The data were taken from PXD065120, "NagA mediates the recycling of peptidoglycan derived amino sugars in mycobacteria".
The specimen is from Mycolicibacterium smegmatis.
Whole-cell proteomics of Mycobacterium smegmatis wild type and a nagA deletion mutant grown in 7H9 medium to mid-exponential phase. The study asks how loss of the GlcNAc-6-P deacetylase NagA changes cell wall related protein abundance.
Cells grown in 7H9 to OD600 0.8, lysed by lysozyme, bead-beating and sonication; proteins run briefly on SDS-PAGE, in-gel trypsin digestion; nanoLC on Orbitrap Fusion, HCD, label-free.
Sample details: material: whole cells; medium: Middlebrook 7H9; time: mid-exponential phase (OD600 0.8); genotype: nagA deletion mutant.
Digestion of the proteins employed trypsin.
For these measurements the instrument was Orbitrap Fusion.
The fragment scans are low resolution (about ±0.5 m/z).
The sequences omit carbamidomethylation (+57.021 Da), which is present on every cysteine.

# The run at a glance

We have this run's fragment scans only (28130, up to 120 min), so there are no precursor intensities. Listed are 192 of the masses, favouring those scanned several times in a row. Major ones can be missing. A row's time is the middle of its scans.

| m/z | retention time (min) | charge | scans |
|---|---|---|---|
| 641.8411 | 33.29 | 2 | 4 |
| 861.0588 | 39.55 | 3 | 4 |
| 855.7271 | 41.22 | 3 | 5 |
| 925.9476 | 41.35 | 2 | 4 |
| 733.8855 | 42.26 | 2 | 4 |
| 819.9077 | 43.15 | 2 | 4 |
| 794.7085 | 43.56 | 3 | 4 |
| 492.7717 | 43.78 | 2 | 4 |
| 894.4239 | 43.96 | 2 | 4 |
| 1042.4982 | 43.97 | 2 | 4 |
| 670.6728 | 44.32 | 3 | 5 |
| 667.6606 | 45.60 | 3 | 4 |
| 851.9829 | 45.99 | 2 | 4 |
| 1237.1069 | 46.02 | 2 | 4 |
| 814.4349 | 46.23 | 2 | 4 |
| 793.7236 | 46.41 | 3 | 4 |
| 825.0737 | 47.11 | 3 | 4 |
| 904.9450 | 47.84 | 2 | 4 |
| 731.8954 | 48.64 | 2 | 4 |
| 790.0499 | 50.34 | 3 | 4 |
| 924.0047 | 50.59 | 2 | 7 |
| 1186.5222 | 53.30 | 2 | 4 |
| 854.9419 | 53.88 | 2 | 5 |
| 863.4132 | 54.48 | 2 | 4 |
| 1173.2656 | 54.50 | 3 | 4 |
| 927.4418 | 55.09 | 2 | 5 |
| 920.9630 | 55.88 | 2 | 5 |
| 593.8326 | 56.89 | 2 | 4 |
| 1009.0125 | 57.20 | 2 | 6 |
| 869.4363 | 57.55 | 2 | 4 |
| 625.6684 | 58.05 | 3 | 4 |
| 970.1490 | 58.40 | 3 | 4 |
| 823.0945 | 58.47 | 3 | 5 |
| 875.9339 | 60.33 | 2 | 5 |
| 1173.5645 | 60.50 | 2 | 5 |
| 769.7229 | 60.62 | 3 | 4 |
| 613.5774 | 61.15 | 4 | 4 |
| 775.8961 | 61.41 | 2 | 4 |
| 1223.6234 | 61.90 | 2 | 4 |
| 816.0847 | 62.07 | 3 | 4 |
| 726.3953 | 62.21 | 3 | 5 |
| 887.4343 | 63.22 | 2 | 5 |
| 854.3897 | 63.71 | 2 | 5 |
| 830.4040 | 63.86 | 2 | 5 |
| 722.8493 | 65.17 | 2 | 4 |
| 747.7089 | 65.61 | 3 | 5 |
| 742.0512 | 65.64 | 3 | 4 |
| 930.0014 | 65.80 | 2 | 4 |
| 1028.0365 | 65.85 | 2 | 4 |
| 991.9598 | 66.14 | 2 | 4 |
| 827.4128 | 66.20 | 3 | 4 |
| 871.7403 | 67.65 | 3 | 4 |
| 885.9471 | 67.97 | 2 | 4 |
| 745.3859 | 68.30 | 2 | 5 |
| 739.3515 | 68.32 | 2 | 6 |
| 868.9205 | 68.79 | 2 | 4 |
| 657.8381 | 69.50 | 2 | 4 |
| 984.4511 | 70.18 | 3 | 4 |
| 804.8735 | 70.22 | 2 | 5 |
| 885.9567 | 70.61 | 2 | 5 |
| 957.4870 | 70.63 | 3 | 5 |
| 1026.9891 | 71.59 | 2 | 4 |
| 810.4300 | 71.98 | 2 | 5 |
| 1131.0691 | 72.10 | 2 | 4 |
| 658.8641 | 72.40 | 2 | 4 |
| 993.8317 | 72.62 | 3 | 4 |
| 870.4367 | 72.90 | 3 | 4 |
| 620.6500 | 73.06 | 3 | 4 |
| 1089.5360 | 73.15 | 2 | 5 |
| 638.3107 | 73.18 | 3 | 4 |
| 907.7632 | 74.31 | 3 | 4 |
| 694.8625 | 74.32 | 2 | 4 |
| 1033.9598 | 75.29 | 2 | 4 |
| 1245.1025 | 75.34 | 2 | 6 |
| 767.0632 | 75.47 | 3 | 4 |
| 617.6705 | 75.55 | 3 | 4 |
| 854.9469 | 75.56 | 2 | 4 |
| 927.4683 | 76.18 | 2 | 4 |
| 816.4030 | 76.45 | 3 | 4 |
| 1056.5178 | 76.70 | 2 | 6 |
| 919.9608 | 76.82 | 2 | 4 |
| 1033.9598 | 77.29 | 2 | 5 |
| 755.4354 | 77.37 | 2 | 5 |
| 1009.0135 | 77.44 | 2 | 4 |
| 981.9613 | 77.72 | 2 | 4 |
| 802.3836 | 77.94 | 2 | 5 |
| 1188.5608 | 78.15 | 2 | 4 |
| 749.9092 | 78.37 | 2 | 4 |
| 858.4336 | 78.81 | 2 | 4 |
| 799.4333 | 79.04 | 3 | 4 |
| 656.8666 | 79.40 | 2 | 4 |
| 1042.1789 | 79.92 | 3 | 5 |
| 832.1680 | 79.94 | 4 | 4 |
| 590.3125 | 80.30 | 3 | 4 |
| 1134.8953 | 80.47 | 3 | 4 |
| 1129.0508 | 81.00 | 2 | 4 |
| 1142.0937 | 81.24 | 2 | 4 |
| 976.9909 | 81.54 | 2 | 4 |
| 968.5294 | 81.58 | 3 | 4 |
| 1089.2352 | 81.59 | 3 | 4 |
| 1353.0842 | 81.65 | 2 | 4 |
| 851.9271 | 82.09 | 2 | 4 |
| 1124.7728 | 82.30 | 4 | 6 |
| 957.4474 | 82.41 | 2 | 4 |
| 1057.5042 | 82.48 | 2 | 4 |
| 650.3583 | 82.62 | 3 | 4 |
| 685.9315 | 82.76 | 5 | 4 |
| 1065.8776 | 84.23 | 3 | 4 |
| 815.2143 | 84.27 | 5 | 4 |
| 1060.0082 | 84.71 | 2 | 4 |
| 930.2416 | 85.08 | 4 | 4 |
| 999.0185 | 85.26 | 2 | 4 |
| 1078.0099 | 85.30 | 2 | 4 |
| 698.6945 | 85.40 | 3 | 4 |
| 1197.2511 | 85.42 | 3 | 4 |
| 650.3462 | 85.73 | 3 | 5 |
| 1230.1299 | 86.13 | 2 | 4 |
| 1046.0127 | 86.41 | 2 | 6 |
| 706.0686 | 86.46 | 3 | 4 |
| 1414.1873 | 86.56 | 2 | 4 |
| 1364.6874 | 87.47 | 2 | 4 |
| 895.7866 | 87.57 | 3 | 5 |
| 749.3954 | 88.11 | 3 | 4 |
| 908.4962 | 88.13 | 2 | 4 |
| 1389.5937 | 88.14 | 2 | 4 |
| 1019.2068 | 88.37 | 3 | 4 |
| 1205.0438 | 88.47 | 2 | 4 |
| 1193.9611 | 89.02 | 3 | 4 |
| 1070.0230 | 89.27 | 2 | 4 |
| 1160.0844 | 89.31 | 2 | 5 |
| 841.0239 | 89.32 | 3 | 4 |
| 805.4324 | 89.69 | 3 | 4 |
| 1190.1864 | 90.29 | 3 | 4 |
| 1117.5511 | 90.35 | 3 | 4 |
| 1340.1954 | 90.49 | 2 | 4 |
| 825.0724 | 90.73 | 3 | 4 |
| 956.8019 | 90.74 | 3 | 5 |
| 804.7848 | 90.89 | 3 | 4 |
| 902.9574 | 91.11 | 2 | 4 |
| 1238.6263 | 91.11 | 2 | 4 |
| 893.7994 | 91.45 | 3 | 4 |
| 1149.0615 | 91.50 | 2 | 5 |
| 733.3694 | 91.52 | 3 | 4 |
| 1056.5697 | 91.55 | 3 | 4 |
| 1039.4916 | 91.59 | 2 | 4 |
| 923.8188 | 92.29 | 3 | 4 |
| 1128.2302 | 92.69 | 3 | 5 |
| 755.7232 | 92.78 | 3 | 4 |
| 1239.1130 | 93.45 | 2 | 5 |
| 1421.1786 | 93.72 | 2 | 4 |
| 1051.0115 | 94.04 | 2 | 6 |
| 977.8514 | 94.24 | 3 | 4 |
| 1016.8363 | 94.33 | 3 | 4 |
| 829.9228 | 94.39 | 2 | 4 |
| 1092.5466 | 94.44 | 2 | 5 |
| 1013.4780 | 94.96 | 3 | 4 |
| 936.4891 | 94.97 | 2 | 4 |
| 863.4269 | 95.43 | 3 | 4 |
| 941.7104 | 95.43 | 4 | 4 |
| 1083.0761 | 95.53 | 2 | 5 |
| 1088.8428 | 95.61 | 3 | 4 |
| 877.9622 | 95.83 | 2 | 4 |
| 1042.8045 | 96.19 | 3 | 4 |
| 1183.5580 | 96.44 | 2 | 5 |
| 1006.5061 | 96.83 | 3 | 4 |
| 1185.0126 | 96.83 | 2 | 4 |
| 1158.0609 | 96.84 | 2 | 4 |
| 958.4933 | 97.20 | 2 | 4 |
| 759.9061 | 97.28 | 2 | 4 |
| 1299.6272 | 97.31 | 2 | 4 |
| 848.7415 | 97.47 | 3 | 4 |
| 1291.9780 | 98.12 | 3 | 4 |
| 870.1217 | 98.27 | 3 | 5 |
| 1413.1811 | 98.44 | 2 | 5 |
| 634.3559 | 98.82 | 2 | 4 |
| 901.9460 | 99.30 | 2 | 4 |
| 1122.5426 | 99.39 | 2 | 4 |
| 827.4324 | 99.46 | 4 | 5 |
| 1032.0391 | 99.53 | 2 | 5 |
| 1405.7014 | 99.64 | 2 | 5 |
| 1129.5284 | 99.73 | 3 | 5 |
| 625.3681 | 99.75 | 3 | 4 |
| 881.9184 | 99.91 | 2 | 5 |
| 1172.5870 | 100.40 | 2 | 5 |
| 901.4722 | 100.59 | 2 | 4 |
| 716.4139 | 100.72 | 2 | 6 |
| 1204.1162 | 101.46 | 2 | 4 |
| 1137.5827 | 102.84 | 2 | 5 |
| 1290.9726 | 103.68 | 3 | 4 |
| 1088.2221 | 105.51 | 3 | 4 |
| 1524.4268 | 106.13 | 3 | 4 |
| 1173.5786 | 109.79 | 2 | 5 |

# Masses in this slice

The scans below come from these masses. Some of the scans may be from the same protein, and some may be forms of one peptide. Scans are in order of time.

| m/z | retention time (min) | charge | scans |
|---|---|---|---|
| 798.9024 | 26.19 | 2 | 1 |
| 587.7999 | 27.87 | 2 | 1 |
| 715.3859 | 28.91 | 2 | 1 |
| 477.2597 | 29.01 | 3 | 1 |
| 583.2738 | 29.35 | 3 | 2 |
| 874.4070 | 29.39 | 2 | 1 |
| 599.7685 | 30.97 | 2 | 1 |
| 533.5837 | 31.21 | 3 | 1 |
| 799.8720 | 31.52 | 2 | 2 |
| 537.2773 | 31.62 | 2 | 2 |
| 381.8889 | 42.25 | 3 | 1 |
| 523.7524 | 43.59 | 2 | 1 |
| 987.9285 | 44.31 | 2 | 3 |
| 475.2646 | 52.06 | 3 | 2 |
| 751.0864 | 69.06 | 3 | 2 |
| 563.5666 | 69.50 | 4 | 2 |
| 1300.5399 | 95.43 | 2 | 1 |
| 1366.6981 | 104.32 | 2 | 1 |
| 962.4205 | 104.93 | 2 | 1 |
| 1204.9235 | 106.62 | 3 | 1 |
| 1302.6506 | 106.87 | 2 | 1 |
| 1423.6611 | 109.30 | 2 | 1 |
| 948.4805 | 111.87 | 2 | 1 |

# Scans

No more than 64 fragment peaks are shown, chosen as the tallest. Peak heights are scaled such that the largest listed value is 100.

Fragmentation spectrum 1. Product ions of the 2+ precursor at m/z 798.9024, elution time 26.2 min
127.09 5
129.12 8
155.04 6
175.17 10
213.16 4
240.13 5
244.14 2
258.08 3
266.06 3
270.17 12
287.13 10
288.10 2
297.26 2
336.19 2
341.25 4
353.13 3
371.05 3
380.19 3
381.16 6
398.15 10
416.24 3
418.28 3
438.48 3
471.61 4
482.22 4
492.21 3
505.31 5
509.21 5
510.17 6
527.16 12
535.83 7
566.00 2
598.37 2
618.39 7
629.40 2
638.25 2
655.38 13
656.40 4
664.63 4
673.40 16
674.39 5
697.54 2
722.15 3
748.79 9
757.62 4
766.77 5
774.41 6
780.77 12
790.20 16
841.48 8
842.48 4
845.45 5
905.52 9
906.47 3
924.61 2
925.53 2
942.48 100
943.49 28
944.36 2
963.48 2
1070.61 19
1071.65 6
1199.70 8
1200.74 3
Annotated peaks: 175.17 (y1), 418.28 (y4), 505.31 (y5), 618.39 (y6), 774.41 (y8), 845.45 (y9), 942.48 (y10), 1070.61 (y11), 535.83 (y11^2), 1199.70 (y12), 155.04 (b2), 270.17 (b3), 398.15 (b4), 527.16 (b5), 655.38 (b6), 287.13 (y2-17), 925.53 (y10-17), 380.19 (b4-18), 381.16 (b4-17), 509.21 (b5-18), 510.17 (b5-17), 638.25 (b6-17), 127.09 (a2), 790.20 (parent-18^2), 656.40 (b6 isotope), 943.49 (y10 isotope), 1071.65 (y11 isotope), 1200.74 (y12 isotope)
Putative IDs:
#1 GPDQQ[Deamidated]KPAGVLSGGER, 99%
Protein: Energy-dependent translational throttle protein EttA (ettA, I7FI28)

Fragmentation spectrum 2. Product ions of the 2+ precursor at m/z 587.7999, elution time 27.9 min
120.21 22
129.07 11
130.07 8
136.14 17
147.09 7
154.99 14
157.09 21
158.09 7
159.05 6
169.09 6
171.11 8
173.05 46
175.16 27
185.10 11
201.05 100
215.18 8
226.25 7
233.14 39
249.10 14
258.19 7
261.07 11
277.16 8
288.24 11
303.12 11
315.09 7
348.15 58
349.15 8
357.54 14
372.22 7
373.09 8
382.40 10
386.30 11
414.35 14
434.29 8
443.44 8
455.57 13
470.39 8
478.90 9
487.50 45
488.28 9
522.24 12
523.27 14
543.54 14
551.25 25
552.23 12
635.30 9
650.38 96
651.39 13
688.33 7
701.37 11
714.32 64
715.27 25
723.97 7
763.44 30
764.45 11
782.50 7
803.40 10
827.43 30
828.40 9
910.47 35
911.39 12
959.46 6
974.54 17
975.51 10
Annotated peaks: 147.09 (y1), 303.12 (y2), 551.25 (y4), 714.32 (y5), 827.43 (y6), 414.35 (y6^2), 974.54 (y7), 487.50 (y7^2), 201.05 (b2), 348.15 (b3), 129.07 (y1-18), 173.05 (a2), 136.14 (immonium Y), 552.23 (y4 isotope), 715.27 (y5 isotope), 828.40 (y6 isotope), 975.51 (y7 isotope)
Putative IDs:
#1 AEFIYTM[Oxidation]RK, 99%
Protein: Energy-dependent translational throttle protein EttA (ettA, I7FI28)

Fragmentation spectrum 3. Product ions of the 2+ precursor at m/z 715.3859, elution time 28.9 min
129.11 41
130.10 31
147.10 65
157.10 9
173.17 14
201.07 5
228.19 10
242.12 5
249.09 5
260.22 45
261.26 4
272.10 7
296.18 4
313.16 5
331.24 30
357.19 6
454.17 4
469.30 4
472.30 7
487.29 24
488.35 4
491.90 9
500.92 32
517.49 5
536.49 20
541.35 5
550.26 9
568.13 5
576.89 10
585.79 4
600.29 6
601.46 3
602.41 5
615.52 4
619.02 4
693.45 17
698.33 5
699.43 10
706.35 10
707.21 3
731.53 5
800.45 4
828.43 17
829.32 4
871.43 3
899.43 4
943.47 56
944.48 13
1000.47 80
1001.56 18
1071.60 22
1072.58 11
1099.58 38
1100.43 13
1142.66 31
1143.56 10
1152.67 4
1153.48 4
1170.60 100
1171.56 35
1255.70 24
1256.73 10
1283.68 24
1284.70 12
Annotated peaks: 147.10 (y1), 260.22 (y2), 331.24 (y3), 487.29 (y5), 602.41 (y6), 731.53 (y7), 944.48 (y9), 615.52 (y11^2), 201.07 (b2), 357.19 (b3), 600.29 (b5), 699.43 (b6), 828.43 (b7), 943.47 (b8), 1000.47 (b9), 500.92 (b9^2), 1099.58 (b10), 550.26 (b10^2), 1170.60 (b11), 585.79 (b11^2), 1283.68 (b12), 129.11 (y1-18), 242.12 (y2-18), 313.16 (y3-18), 491.90 (b9-18^2), 1152.67 (b11-18), 1153.48 (b11-17), 173.17 (a2), 800.45 (a7), 1071.60 (a10), 1255.70 (a12), 706.35 (parent-18^2), 488.35 (y5 isotope), 829.32 (b7 isotope), 1001.56 (b9 isotope), 1100.43 (b10 isotope), 1171.56 (b11 isotope), 1284.70 (b12 isotope)
Putative IDs:
#1 TVRENVEDGVAIK, 99%
Protein: Energy-dependent translational throttle protein EttA (ettA, I7FI28)

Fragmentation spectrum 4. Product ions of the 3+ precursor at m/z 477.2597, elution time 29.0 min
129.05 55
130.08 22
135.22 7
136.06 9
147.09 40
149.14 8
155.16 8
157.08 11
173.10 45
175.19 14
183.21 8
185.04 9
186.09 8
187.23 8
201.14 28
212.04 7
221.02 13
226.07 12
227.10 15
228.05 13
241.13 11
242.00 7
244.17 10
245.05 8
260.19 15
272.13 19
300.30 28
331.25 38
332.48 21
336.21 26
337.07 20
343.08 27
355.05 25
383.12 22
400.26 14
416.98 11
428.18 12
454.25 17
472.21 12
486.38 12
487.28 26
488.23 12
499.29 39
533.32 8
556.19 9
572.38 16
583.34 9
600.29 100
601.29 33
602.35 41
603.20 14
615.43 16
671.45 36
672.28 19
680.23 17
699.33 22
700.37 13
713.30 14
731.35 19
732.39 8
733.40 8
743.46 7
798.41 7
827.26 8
The same neutral mass as scan 3, in a different charge state and at about the same time. Recurring here: scan 3's b6, y1, y2, y3, y5, y6, y7 and y11^2.
Annotated peaks: 147.09 (y1), 260.19 (y2), 331.25 (y3), 487.28 (y5), 602.35 (y6), 731.35 (y7), 615.43 (y11^2), 201.14 (b2), 600.29 (b5), 699.33 (b6), 472.21 (b8^2), 129.05 (y1-18), 173.10 (a2), 601.29 (b5 isotope), 603.20 (y6 isotope), 732.39 (y7 isotope)
Putative IDs:
#1 TVRENVEDGVAIK, 99%
Protein: Energy-dependent translational throttle protein EttA (ettA, I7FI28)

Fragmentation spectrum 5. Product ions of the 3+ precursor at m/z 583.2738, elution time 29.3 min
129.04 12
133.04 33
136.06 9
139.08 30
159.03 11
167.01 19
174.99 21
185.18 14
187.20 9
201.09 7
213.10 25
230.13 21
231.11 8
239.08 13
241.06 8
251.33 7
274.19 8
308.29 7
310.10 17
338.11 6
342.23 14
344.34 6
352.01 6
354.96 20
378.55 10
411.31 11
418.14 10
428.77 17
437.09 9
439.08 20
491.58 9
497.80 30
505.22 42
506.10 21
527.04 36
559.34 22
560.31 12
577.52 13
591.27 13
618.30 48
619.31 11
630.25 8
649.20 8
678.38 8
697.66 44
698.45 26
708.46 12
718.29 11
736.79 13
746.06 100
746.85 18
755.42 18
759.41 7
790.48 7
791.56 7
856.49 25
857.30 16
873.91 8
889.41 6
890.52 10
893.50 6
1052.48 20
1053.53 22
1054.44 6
Annotated peaks: 174.99 (y1), 418.14 (y4), 505.22 (y5), 618.30 (y6), 755.42 (y7), 856.49 (y8), 428.77 (y8^2), 1052.48 (y10), 527.04 (y10^2), 591.27 (y11^2), 649.20 (y12^2), 697.66 (y13^2), 746.06 (y14^2), 354.96 (b3), 133.04 (a1), 230.13 (a2), 577.52 (parent-18^3), 619.31 (y6 isotope), 857.30 (y8 isotope)
Putative IDs:
#1 CPPPDEPVTHLSGGER, 99%
Protein: Energy-dependent translational throttle protein EttA (ettA, I7FI28)

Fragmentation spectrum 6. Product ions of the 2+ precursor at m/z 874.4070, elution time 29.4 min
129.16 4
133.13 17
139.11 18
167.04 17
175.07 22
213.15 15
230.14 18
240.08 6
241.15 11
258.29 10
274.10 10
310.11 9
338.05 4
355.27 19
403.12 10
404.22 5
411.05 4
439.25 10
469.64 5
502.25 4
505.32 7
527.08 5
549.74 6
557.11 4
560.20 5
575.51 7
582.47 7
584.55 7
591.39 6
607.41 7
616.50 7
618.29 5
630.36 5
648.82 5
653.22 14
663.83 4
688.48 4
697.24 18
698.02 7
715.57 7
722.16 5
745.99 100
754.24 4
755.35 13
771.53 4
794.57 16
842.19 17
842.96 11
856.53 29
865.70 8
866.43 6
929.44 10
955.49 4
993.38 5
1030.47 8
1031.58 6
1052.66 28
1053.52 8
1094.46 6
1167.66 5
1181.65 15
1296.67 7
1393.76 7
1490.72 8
The same neutral mass as scan 5, at another charge and at about the same time. The peaks in common include that scan's y6, y7, y8, y10, y10^2, y11^2, y12^2 and y14^2.
Annotated peaks: 175.07 (y1), 505.32 (y5), 618.29 (y6), 755.35 (y7), 856.53 (y8), 955.49 (y9), 1052.66 (y10), 527.08 (y10^2), 1181.65 (y11), 591.39 (y11^2), 1296.67 (y12), 648.82 (y12^2), 1393.76 (y13), 1490.72 (y14), 745.99 (y14^2), 794.57 (y15^2), 258.29 (b2), 355.27 (b3), 993.38 (b9), 582.47 (y11-18^2), 688.48 (y13-18^2), 240.08 (b2-18), 241.15 (b2-17), 133.13 (a1), 230.14 (a2), 865.70 (parent-18^2), 1053.52 (y10 isotope)
Putative IDs:
#1 CPPPDEPVTHLSGGER, 99%
Protein: Energy-dependent translational throttle protein EttA (ettA, I7FI28)

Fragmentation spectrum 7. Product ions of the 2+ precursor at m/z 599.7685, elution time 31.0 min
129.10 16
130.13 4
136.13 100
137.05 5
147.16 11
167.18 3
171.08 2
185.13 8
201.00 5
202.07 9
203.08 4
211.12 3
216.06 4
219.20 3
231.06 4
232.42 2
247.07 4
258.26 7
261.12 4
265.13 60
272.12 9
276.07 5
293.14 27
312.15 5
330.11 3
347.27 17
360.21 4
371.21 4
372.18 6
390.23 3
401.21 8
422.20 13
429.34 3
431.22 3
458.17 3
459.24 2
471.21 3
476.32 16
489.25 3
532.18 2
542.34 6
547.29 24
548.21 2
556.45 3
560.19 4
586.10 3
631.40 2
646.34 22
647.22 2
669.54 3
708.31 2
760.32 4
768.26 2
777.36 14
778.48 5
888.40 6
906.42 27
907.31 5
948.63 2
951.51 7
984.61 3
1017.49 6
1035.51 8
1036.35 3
Annotated peaks: 147.16 (y1), 347.27 (y3), 476.32 (y4), 547.29 (y5), 646.34 (y6), 777.36 (y7), 906.42 (y8), 1035.51 (y9), 293.14 (b2), 422.20 (b3), 129.10 (y1-18), 258.26 (y2-18), 330.11 (y3-17), 458.17 (y4-18), 760.32 (y7-17), 888.40 (y8-18), 1017.49 (y9-18), 265.13 (a2), 548.21 (y5 isotope), 647.22 (y6 isotope), 778.48 (y7 isotope), 907.31 (y8 isotope), 1036.35 (y9 isotope)
Putative IDs:
#1 YEEMVAEAEK, 99%
Protein: Energy-dependent translational throttle protein EttA (ettA, I7FI28)

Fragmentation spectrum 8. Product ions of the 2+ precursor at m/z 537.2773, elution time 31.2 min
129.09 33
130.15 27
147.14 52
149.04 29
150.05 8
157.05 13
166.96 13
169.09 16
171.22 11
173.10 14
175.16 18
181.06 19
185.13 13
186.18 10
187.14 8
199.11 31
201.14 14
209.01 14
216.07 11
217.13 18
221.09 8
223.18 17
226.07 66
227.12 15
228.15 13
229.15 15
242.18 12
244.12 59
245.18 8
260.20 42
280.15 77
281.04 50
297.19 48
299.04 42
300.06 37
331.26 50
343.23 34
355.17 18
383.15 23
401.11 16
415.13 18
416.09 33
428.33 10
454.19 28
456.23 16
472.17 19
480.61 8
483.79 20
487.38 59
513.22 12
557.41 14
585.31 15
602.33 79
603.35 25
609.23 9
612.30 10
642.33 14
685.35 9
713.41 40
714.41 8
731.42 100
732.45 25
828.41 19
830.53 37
Compared with scan 3, the neutral mass is about 356.22 Da lighter. The peaks in common include scan 3's y1, y2, y3, y5, y6 and y7. Moved by the same mass: scan 3's b5 to 244.12 (b2 here), b6 to 343.23 (b3 here), b7 to 472.17 (b4 here).
Annotated peaks: 147.14 (y1), 260.20 (y2), 331.26 (y3), 487.38 (y5), 602.33 (y6), 731.42 (y7), 830.53 (y8), 416.09 (y8^2), 244.12 (b2), 343.23 (b3), 472.17 (b4), 129.09 (y1-18), 242.18 (y2-18), 585.31 (y6-17), 226.07 (b2-18), 454.19 (b4-18), 216.07 (a2), 603.35 (y6 isotope), 732.45 (y7 isotope)
Putative IDs:
#1 ENVEDGVAIK, 99%
Protein: Energy-dependent translational throttle protein EttA (ettA, I7FI28)

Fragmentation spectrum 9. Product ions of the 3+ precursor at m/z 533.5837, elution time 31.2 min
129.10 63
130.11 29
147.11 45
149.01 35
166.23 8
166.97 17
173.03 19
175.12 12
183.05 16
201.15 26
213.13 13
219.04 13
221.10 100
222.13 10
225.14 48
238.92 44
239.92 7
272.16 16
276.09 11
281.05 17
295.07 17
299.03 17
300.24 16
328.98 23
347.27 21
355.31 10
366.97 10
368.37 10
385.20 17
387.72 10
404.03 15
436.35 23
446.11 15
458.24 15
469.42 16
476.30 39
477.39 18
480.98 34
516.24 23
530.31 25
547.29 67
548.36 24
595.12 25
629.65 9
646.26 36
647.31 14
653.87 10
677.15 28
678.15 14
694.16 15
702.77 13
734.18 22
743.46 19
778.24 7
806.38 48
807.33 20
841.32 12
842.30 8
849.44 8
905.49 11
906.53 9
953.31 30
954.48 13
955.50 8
Compared with scan 7, this peptide measures about 400.21 Da heavier. The peaks in common include that scan's y1, y3, y4, y5 and y6.
Annotated peaks: 147.11 (y1), 276.09 (y2), 347.27 (y3), 476.30 (y4), 238.92 (y4^2), 547.29 (y5), 646.26 (y6), 743.46 (y12^2), 385.20 (b3), 806.38 (b6), 404.03 (b6^2), 953.31 (b7), 129.10 (y1-18), 201.15 (a2), 778.24 (a6), 530.31 (b4-18 or y5-17), 647.31 (y6 isotope), 807.33 (b6 isotope), 954.48 (b7 isotope)
Putative IDs:
#1 LDRYEEM[Oxidation]VAEAEK, 99%
Protein: Energy-dependent translational throttle protein EttA (ettA, I7FI28)

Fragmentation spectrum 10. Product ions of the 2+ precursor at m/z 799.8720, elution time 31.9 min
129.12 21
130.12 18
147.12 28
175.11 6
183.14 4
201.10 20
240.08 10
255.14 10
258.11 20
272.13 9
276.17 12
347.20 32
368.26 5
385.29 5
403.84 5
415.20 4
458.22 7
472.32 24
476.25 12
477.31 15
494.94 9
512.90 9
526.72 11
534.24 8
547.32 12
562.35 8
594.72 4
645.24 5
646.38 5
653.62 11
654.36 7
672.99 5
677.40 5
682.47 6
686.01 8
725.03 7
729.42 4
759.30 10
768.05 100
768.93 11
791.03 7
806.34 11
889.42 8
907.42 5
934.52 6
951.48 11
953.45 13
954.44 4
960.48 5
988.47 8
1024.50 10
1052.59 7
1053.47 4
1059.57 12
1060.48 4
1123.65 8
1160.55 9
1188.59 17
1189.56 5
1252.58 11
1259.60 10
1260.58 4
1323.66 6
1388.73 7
Same neutral mass as scan 9, in a different charge state. Recurring here: that scan's b6^2, b7, y1, y2, y3, y4, y5 and y6.
Annotated peaks: 147.12 (y1), 276.17 (y2), 347.20 (y3), 476.25 (y4), 547.32 (y5), 646.38 (y6), 686.01 (y11^2), 385.29 (b3), 677.40 (b5), 806.34 (b6), 403.84 (b6^2), 953.45 (b7), 477.31 (b7^2), 1052.59 (b8), 1123.65 (b9), 562.35 (b9^2), 1252.58 (b10), 1323.66 (b11), 129.12 (y1-18), 258.11 (y2-18), 458.22 (y4-18), 368.26 (b3-17), 201.10 (a2), 1024.50 (a8), 526.72 (b8^2 or y9^2), 791.03 (parent-18^2), 954.44 (b7 isotope), 1053.47 (b8 isotope)
Putative IDs:
#1 LDRYEEM[Oxidation]VAEAEK, 99%
Protein: Energy-dependent translational throttle protein EttA (ettA, I7FI28)

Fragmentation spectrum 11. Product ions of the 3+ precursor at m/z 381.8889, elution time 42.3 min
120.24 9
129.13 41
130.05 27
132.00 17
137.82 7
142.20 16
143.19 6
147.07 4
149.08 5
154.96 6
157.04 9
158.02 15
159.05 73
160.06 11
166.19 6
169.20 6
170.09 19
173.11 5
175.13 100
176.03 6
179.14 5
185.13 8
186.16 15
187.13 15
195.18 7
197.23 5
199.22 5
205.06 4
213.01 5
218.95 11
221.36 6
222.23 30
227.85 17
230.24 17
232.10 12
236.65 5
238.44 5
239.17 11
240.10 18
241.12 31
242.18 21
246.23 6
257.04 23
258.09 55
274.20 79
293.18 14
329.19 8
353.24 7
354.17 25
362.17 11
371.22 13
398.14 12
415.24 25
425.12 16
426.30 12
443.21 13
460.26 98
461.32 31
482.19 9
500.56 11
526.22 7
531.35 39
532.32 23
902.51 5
Annotated peaks: 175.13 (y1), 274.20 (y2), 137.82 (y2^2), 460.26 (y3), 531.35 (y4), 902.51 (y7), 371.22 (b3), 186.16 (b3^2), 157.04 (y1-18), 353.24 (b3-18), 354.17 (b3-17), 159.05 (immonium W), 461.32 (y3 isotope)
Putative IDs:
#1 LKEELAWVR, 99%
Protein: Energy-dependent translational throttle protein EttA (ettA, I7FI28)

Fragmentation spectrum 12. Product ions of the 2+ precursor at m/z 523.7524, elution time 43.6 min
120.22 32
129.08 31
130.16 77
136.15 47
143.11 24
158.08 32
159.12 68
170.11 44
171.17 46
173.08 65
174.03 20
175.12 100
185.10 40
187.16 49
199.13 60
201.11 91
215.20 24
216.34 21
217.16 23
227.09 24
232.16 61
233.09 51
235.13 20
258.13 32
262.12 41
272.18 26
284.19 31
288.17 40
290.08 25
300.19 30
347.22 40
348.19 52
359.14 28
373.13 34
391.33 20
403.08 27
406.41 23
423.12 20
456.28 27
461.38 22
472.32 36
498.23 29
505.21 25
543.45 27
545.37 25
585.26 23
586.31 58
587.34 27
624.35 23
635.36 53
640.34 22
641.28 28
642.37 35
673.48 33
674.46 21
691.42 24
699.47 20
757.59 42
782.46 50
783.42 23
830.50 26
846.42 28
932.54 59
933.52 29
Relative to scan 2, this peptide measures about 128.10 Da lighter. Shared peaks include that scan's b2 and b3. Moved by the same mass: that scan's y2 to 175.12 (y1 here), y4 to 423.12 (y3 here), y5 to 586.31 (y4 here), y6 to 699.47 (y5 here), y7 to 846.42 (y6 here).
Annotated peaks: 175.12 (y1), 423.12 (y3), 586.31 (y4), 699.47 (y5), 846.42 (y6), 201.11 (b2), 348.19 (b3), 461.38 (b4), 624.35 (b5), 173.08 (a2), 120.22 (immonium F), 136.15 (immonium Y), 587.34 (y4 isotope)
Putative IDs:
#1 AEFIYTM[Oxidation]R, 99%
Protein: Energy-dependent translational throttle protein EttA (ettA, I7FI28)

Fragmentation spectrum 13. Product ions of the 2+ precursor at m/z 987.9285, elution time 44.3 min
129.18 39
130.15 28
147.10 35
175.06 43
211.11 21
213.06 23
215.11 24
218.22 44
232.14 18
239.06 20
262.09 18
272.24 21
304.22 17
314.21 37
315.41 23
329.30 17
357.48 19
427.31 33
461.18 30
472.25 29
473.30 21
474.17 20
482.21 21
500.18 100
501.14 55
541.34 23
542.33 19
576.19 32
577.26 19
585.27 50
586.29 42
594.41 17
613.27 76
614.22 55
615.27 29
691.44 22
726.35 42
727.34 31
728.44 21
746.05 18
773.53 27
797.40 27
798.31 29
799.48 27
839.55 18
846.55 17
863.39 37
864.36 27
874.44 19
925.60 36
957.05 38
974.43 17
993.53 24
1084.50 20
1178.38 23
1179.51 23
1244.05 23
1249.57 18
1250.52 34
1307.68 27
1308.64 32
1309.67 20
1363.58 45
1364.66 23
Annotated peaks: 147.10 (y1), 218.22 (y2), 461.18 (y4), 576.19 (y5), 863.39 (y8), 1178.38 (y10), 1249.57 (y11), 262.09 (b2), 500.18 (b4), 613.27 (b5), 726.35 (b6), 797.40 (b7), 129.18 (y1-18), 974.43 (y9-18), 482.21 (b4-18), 472.25 (a4), 1084.50 (a9), 585.27 (a5 or b10^2), 691.44 (y6 or b12-18^2)
Putative IDs:
#1 TCTHILAWEGDDDNEAK, 99%
Protein: Energy-dependent translational throttle protein EttA (ettA, I7FI28)

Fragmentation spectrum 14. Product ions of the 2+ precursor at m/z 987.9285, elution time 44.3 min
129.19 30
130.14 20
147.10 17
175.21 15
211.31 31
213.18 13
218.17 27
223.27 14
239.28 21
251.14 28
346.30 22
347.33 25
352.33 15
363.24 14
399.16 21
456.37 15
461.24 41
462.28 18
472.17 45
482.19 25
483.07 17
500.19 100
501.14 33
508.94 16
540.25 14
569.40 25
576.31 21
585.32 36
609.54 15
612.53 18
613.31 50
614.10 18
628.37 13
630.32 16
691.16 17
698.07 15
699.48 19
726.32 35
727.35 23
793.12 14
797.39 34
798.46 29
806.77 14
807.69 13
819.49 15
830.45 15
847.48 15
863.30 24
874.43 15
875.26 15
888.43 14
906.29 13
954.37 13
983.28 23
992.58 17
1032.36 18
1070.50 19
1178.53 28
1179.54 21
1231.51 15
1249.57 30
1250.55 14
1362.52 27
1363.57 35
Same precursor as scan 13 and at about the same time. The peaks in common include that scan's b7, y1, y2, y4, y5, y8, y10 and y11.
Annotated peaks: 147.10 (y1), 218.17 (y2), 347.33 (y3), 461.24 (y4), 576.31 (y5), 691.16 (y6), 863.30 (y8), 1178.53 (y10), 1249.57 (y11), 1362.52 (y12), 363.24 (b3), 500.19 (b4), 613.31 (b5), 726.32 (b6), 797.39 (b7), 129.19 (y1-18), 1231.51 (y11-18), 482.19 (b4-18), 472.17 (a4), 585.32 (a5 or b10^2), 462.28 (y4 isotope), 501.14 (b4 isotope), 1179.54 (y10 isotope), 1250.55 (y11 isotope)
Putative IDs:
#1 TCTHILAWEGDDDNEAK, 99%
Protein: Energy-dependent translational throttle protein EttA (ettA, I7FI28)

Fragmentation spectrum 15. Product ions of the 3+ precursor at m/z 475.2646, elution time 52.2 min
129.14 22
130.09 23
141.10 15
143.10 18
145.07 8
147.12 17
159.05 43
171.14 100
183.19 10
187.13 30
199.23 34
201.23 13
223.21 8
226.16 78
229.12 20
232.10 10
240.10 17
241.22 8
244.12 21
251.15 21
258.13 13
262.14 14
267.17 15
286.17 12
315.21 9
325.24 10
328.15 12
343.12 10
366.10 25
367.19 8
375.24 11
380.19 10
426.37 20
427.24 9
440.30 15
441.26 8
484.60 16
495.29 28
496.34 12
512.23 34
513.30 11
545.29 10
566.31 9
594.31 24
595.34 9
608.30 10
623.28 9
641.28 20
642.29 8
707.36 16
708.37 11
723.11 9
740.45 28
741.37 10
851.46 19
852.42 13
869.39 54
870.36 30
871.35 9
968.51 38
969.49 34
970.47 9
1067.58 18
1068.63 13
Annotated peaks: 147.12 (y1), 262.14 (y2), 375.24 (y3), 512.23 (y4), 641.28 (y5), 740.45 (y6), 869.39 (y7), 968.51 (y8), 1067.58 (y9), 171.14 (b2), 258.13 (b3), 129.14 (y1-18), 130.09 (y1-17), 244.12 (y2-18), 495.29 (y4-17), 623.28 (y5-18), 851.46 (y7-18), 240.10 (b3-18), 143.10 (a2), 496.34 (y4-17 isotope), 513.30 (y4 isotope), 642.29 (y5 isotope), 741.37 (y6 isotope), 852.42 (y7-18 isotope), 870.36 (y7 isotope), 1068.63 (y9 isotope)
Putative IDs:
#1 LGSVVVEVEHLDK, 99%
Protein: Energy-dependent translational throttle protein EttA (ettA, I7FI28)

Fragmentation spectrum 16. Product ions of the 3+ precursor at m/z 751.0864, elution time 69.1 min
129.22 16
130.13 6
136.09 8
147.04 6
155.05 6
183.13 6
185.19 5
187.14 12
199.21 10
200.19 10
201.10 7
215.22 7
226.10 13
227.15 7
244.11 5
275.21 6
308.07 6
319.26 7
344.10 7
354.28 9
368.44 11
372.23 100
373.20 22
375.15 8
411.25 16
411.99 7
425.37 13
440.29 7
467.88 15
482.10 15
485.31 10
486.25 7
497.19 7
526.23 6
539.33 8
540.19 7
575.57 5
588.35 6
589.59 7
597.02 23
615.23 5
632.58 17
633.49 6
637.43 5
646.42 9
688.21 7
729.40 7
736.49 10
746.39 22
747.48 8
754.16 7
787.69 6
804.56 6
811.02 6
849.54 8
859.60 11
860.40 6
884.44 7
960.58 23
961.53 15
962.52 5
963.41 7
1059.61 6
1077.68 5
Annotated peaks: 275.21 (y3), 372.23 (y4), 485.31 (y5), 632.58 (y6), 746.39 (y7), 859.60 (y8), 960.58 (y9), 200.19 (b2), 736.49 (b7), 849.54 (b8), 425.37 (b8^2), 482.10 (b9^2), 1077.68 (b10), 539.33 (b10^2), 597.02 (b11^2), 646.42 (b12^2), 354.28 (y4-18), 729.40 (y7-17), 183.13 (b2-17), 129.22 (y1-18 or y3-18^2), 373.20 (y4 isotope), 633.49 (y6 isotope), 747.48 (y7 isotope), 860.40 (y8 isotope), 961.53 (y9 isotope)
Putative IDs:
#1 KAHGDKVILDDVTLNFLPGAK, 99%
Protein: Energy-dependent translational throttle protein EttA (ettA, I7FI28)

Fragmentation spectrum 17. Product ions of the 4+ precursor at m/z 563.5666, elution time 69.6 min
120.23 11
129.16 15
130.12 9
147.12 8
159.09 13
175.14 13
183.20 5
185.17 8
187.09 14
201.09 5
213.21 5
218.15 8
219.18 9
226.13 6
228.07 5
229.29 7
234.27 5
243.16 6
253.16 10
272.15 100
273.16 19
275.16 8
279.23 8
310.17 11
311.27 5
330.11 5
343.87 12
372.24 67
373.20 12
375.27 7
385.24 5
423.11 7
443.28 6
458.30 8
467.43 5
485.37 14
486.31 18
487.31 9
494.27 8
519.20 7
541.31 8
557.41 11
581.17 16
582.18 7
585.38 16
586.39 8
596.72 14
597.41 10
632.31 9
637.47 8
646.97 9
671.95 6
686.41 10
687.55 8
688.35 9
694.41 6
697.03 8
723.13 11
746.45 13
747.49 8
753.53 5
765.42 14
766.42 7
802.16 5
Same neutral mass as scan 16, at another charge. Shared peaks include scan 16's b11^2, y3, y4, y5, y6 and y7.
Annotated peaks: 147.12 (y1), 218.15 (y2), 275.16 (y3), 372.24 (y4), 485.37 (y5), 632.31 (y6), 746.45 (y7), 596.72 (b11^2), 753.53 (b14^2), 129.16 (y1-18), 183.20 (b2-17), 637.47 (b6 or b12-18^2), 120.23 (immonium F), 373.20 (y4 isotope), 747.49 (y7 isotope)
Putative IDs:
#1 KAHGDKVILDDVTLNFLPGAK, 99%
Protein: Energy-dependent translational throttle protein EttA (ettA, I7FI28)

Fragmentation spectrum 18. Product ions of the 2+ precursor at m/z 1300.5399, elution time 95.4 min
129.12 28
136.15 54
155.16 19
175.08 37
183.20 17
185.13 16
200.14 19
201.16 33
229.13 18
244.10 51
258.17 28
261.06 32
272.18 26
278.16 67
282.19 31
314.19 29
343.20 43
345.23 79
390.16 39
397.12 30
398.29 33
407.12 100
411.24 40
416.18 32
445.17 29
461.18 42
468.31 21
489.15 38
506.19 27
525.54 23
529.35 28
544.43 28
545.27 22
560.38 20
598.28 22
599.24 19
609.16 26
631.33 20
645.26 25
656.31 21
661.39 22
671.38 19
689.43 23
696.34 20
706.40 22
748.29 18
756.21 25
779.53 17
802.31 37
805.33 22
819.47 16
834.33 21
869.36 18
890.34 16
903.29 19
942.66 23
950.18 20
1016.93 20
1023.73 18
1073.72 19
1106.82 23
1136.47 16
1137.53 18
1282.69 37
Annotated peaks: 609.16 (y5), 756.21 (y6), 869.36 (y7), 278.16 (b2), 407.12 (b3), 506.19 (b4), 706.40 (b6), 819.47 (b7), 950.18 (b8), 129.12 (y1-18), 261.06 (b2-17), 390.16 (b3-17), 489.15 (b4-17), 560.38 (b5-17), 689.43 (b6-17), 802.31 (b7-17)
Putative IDs:
#1 YNEVAELMATDYSDELM[Oxidation]EEM[Oxidation]GK, 90%
Protein: Energy-dependent translational throttle protein EttA (ettA, I7FI28)

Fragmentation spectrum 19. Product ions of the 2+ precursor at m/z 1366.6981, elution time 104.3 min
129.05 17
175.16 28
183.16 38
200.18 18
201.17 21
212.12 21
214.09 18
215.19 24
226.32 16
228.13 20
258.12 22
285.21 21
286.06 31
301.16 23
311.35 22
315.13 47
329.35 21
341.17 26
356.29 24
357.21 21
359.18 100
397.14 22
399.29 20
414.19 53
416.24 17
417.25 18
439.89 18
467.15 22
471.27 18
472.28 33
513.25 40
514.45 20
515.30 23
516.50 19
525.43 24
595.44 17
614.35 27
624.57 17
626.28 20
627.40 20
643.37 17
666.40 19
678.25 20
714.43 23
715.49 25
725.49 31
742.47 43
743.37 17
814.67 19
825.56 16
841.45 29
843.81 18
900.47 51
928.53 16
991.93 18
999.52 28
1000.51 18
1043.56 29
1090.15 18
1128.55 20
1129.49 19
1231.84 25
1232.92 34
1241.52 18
Annotated peaks: 175.16 (y1), 359.18 (y3), 472.28 (y4), 715.49 (y6), 900.47 (y8), 999.52 (y9), 1128.55 (y10), 1241.52 (y11), 329.35 (b3), 515.30 (b4), 643.37 (b5), 742.47 (b6), 841.45 (b7), 928.53 (b8), 1043.56 (b9), 341.17 (y3-18), 212.12 (b2-18), 626.28 (b5-17), 725.49 (b6-17), 301.16 (a3), 714.43 (a6), 743.37 (b6 isotope), 1000.51 (y9 isotope)
Putative IDs:
#1 KTVWQVVSDGLDYIEVGQNEIPSR, 99%
Protein: Energy-dependent translational throttle protein EttA (ettA, I7FI28)

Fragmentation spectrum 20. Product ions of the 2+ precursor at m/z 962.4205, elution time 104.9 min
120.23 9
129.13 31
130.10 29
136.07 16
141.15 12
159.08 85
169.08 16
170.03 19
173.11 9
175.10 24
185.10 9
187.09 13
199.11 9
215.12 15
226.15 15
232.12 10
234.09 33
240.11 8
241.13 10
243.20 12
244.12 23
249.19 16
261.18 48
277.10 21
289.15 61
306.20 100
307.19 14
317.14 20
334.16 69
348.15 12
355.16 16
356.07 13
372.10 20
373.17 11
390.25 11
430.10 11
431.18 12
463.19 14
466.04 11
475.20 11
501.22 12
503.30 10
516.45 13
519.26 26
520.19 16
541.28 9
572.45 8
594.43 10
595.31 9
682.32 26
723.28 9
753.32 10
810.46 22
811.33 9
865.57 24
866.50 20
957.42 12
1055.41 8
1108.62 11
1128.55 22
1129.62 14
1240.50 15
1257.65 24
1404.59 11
Annotated peaks: 261.18 (y2), 390.25 (y3), 519.26 (y4), 682.32 (y5), 753.32 (y6), 810.46 (y7), 957.42 (y8), 1128.55 (y10), 1257.65 (y11), 1404.59 (y12), 334.16 (b2), 129.13 (y1-18), 243.20 (y2-18), 244.12 (y2-17), 501.22 (y4-18), 1240.50 (y11-17), 306.20 (a2), 120.23 (immonium F), 136.07 (immonium Y), 811.33 (y7 isotope), 1129.62 (y10 isotope)
Putative IDs:
#1 WFWFEGNFGAYEENK, 99%
Protein: Energy-dependent translational throttle protein EttA (ettA, I7FI28)

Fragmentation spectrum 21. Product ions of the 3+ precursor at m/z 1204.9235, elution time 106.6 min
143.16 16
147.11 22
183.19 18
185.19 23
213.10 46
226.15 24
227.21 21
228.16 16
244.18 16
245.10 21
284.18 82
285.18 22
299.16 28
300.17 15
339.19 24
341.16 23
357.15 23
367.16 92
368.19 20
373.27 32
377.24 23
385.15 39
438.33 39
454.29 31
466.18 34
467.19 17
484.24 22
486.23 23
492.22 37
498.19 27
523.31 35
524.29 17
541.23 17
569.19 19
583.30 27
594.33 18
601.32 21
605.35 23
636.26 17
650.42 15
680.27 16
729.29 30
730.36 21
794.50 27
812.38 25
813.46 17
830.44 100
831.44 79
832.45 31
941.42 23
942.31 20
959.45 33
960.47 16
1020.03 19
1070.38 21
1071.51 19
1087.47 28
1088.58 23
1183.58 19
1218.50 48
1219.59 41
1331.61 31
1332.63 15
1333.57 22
Annotated peaks: 147.11 (y1), 377.24 (y3), 492.22 (y4), 605.35 (y5), 367.16 (y6^2), 830.44 (y7), 959.45 (y8), 1087.47 (y9), 1218.50 (y10), 1331.61 (y11), 245.10 (b2), 373.27 (b4), 486.23 (b5), 601.32 (b6), 729.29 (b7), 812.38 (y7-18), 941.42 (y8-18), 583.30 (b6-18), 813.46 (y7-18 isotope), 960.47 (y8 isotope), 1088.58 (y9 isotope), 1219.59 (y10 isotope), 1332.63 (y11 isotope)
Putative IDs:
#1 IMAGLDQPNNGDAFLAPDATVGILMQEPQLDETK, 90%
Protein: Energy-dependent translational throttle protein EttA (ettA, I7FI28)

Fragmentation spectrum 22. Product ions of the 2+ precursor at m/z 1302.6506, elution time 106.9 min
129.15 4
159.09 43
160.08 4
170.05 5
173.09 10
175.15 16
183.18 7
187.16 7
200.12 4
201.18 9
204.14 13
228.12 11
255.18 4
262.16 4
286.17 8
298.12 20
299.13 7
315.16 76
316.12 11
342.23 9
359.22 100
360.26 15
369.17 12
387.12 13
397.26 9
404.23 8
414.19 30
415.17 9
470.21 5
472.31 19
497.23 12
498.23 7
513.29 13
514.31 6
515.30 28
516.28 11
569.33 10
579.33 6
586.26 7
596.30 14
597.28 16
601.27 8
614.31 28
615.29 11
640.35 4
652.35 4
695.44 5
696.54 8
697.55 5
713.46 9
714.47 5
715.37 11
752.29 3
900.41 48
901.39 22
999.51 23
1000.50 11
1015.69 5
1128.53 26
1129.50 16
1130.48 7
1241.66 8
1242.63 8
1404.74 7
Against scan 19, this peptide measures about 128.10 Da lighter. Recurring here: that scan's y1, y4, y6, y8, y9, y10 and y11. Moved by the same mass: that scan's b3 to 201.18 (b2 here), b4 to 387.12 (b3 here), b5 to 515.30 (b4 here), b6 to 614.31 (b5 here), b7 to 713.46 (b6 here).
Annotated peaks: 175.15 (y1), 262.16 (y2), 472.31 (y4), 601.27 (y5), 715.37 (y6), 900.41 (y8), 999.51 (y9), 1128.53 (y10), 1241.66 (y11), 1404.74 (y12), 201.18 (b2), 387.12 (b3), 515.30 (b4), 614.31 (b5), 713.46 (b6), 342.23 (y3-17), 183.18 (b2-18), 369.17 (b3-18), 497.23 (b4-18), 596.30 (b5-18), 597.28 (b5-17), 695.44 (b6-18), 173.09 (a2), 586.26 (a5), 359.22 (y3 or a3), 159.09 (immonium W), 516.28 (b4 isotope), 615.29 (b5 isotope), 714.47 (b6 isotope), 901.39 (y8 isotope), 1000.50 (y9 isotope), 1129.50 (y10 isotope)
Putative IDs:
#1 TVWQVVSDGLDYIEVGQNEIPSR, 99%
Protein: Energy-dependent translational throttle protein EttA (ettA, I7FI28)

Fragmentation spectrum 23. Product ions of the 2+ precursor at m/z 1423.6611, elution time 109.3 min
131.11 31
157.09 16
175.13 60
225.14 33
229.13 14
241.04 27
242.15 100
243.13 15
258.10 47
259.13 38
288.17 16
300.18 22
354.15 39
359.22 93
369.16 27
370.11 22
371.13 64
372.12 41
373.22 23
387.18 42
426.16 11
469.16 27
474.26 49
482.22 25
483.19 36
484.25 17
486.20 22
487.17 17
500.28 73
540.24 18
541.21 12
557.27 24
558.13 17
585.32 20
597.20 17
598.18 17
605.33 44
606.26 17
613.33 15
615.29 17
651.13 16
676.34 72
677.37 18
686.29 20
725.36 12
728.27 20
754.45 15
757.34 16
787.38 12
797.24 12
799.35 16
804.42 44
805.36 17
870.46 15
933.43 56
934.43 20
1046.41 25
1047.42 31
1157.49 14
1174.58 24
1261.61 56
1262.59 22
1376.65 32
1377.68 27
Annotated peaks: 175.13 (y1), 288.17 (y2), 359.22 (y3), 474.26 (y4), 605.33 (y5), 676.34 (y6), 804.42 (y7), 933.43 (y8), 1046.41 (y9), 1174.58 (y10), 1261.61 (y11), 1376.65 (y12), 242.15 (b2), 371.13 (b3), 500.28 (b4), 613.33 (b5), 728.27 (b6), 799.35 (b7), 870.46 (b8), 157.09 (y1-18), 787.38 (y7-17), 1157.49 (y10-17), 225.14 (b2-17), 354.15 (b3-17), 482.22 (b4-18), 483.19 (b4-17), 585.32 (a5), 606.26 (y5 isotope), 677.37 (y6 isotope), 805.36 (y7 isotope), 934.43 (y8 isotope), 1262.59 (y11 isotope), 1377.68 (y12 isotope)
Putative IDs:
#1 LQEELDAADAWDIDSQLEQAMDALR, 99%
Protein: Energy-dependent translational throttle protein EttA (ettA, I7FI28)

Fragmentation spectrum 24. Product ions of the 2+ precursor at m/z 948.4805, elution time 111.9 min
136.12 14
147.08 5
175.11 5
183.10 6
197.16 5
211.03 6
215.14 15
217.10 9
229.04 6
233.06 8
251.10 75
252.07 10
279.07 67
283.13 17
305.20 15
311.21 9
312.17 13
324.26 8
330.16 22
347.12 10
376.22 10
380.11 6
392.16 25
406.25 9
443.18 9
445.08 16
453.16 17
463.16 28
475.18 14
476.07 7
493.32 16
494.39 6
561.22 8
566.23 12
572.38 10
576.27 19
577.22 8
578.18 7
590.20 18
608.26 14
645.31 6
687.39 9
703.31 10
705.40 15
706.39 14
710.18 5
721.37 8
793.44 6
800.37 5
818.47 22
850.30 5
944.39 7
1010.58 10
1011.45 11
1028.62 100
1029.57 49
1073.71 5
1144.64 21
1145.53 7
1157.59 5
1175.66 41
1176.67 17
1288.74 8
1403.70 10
Annotated peaks: 175.11 (y1), 645.31 (y5), 944.39 (y7), 1073.71 (y8), 1144.64 (y9), 793.44 (y13^2), 311.21 (b2), 406.25 (b3-18), 283.13 (a2), 1145.53 (y9 isotope)
Putative IDs:
#1 YFLDNVAEWILELDR, 90%
Protein: Energy-dependent translational throttle protein EttA (ettA, I7FI28)

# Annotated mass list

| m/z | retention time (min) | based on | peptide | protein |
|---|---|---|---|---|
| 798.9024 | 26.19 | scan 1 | GPDQQ[Deamidated]KPAGVLSGGER | ettA |
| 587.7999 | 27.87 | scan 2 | AEFIYTM[Oxidation]RK | ettA |
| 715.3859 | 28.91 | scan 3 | TVRENVEDGVAIK | ettA |
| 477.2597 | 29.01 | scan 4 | TVRENVEDGVAIK | ettA |
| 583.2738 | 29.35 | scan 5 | CPPPDEPVTHLSGGER | ettA |
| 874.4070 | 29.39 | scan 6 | CPPPDEPVTHLSGGER | ettA |
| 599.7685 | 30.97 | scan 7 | YEEMVAEAEK | ettA |
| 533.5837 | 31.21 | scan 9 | LDRYEEM[Oxidation]VAEAEK | ettA |
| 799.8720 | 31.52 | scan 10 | LDRYEEM[Oxidation]VAEAEK | ettA |
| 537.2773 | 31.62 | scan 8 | ENVEDGVAIK | ettA |
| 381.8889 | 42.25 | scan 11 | LKEELAWVR | ettA |
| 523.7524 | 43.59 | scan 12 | AEFIYTM[Oxidation]R | ettA |
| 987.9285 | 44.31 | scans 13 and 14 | TCTHILAWEGDDDNEAK | ettA |
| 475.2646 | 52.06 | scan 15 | LGSVVVEVEHLDK | ettA |
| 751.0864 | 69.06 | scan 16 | KAHGDKVILDDVTLNFLPGAK | ettA |
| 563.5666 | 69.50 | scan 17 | KAHGDKVILDDVTLNFLPGAK | ettA |
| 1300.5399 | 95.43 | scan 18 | YNEVAELMATDYSDELM[Oxidation]EEM[Oxidation]GK | ettA |
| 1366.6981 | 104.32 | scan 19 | KTVWQVVSDGLDYIEVGQNEIPSR | ettA |
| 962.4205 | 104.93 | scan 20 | WFWFEGNFGAYEENK | ettA |
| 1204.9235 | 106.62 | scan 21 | IMAGLDQPNNGDAFLAPDATVGILMQEPQLDETK | ettA |
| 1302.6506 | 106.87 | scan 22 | TVWQVVSDGLDYIEVGQNEIPSR | ettA |
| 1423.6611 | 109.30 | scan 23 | LQEELDAADAWDIDSQLEQAMDALR | ettA |
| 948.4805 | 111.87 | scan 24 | YFLDNVAEWILELDR | ettA |

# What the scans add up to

- Scans 1, 2, 3, 4, 5, 6, 7, 8, 9, 10, 11, 12, 13, 14, 15, 16, 17, 18, 19, 20, 21, 22, 23 and 24: 19 peptides of Energy-dependent translational throttle protein EttA (ettA, I7FI28). These scans cover residues 2-10, 13-33, 50-96, 102-164, 216-230, 265-273, 287-299, 316-328, 399-422, 432-447 and 504-535 of its 557 residues.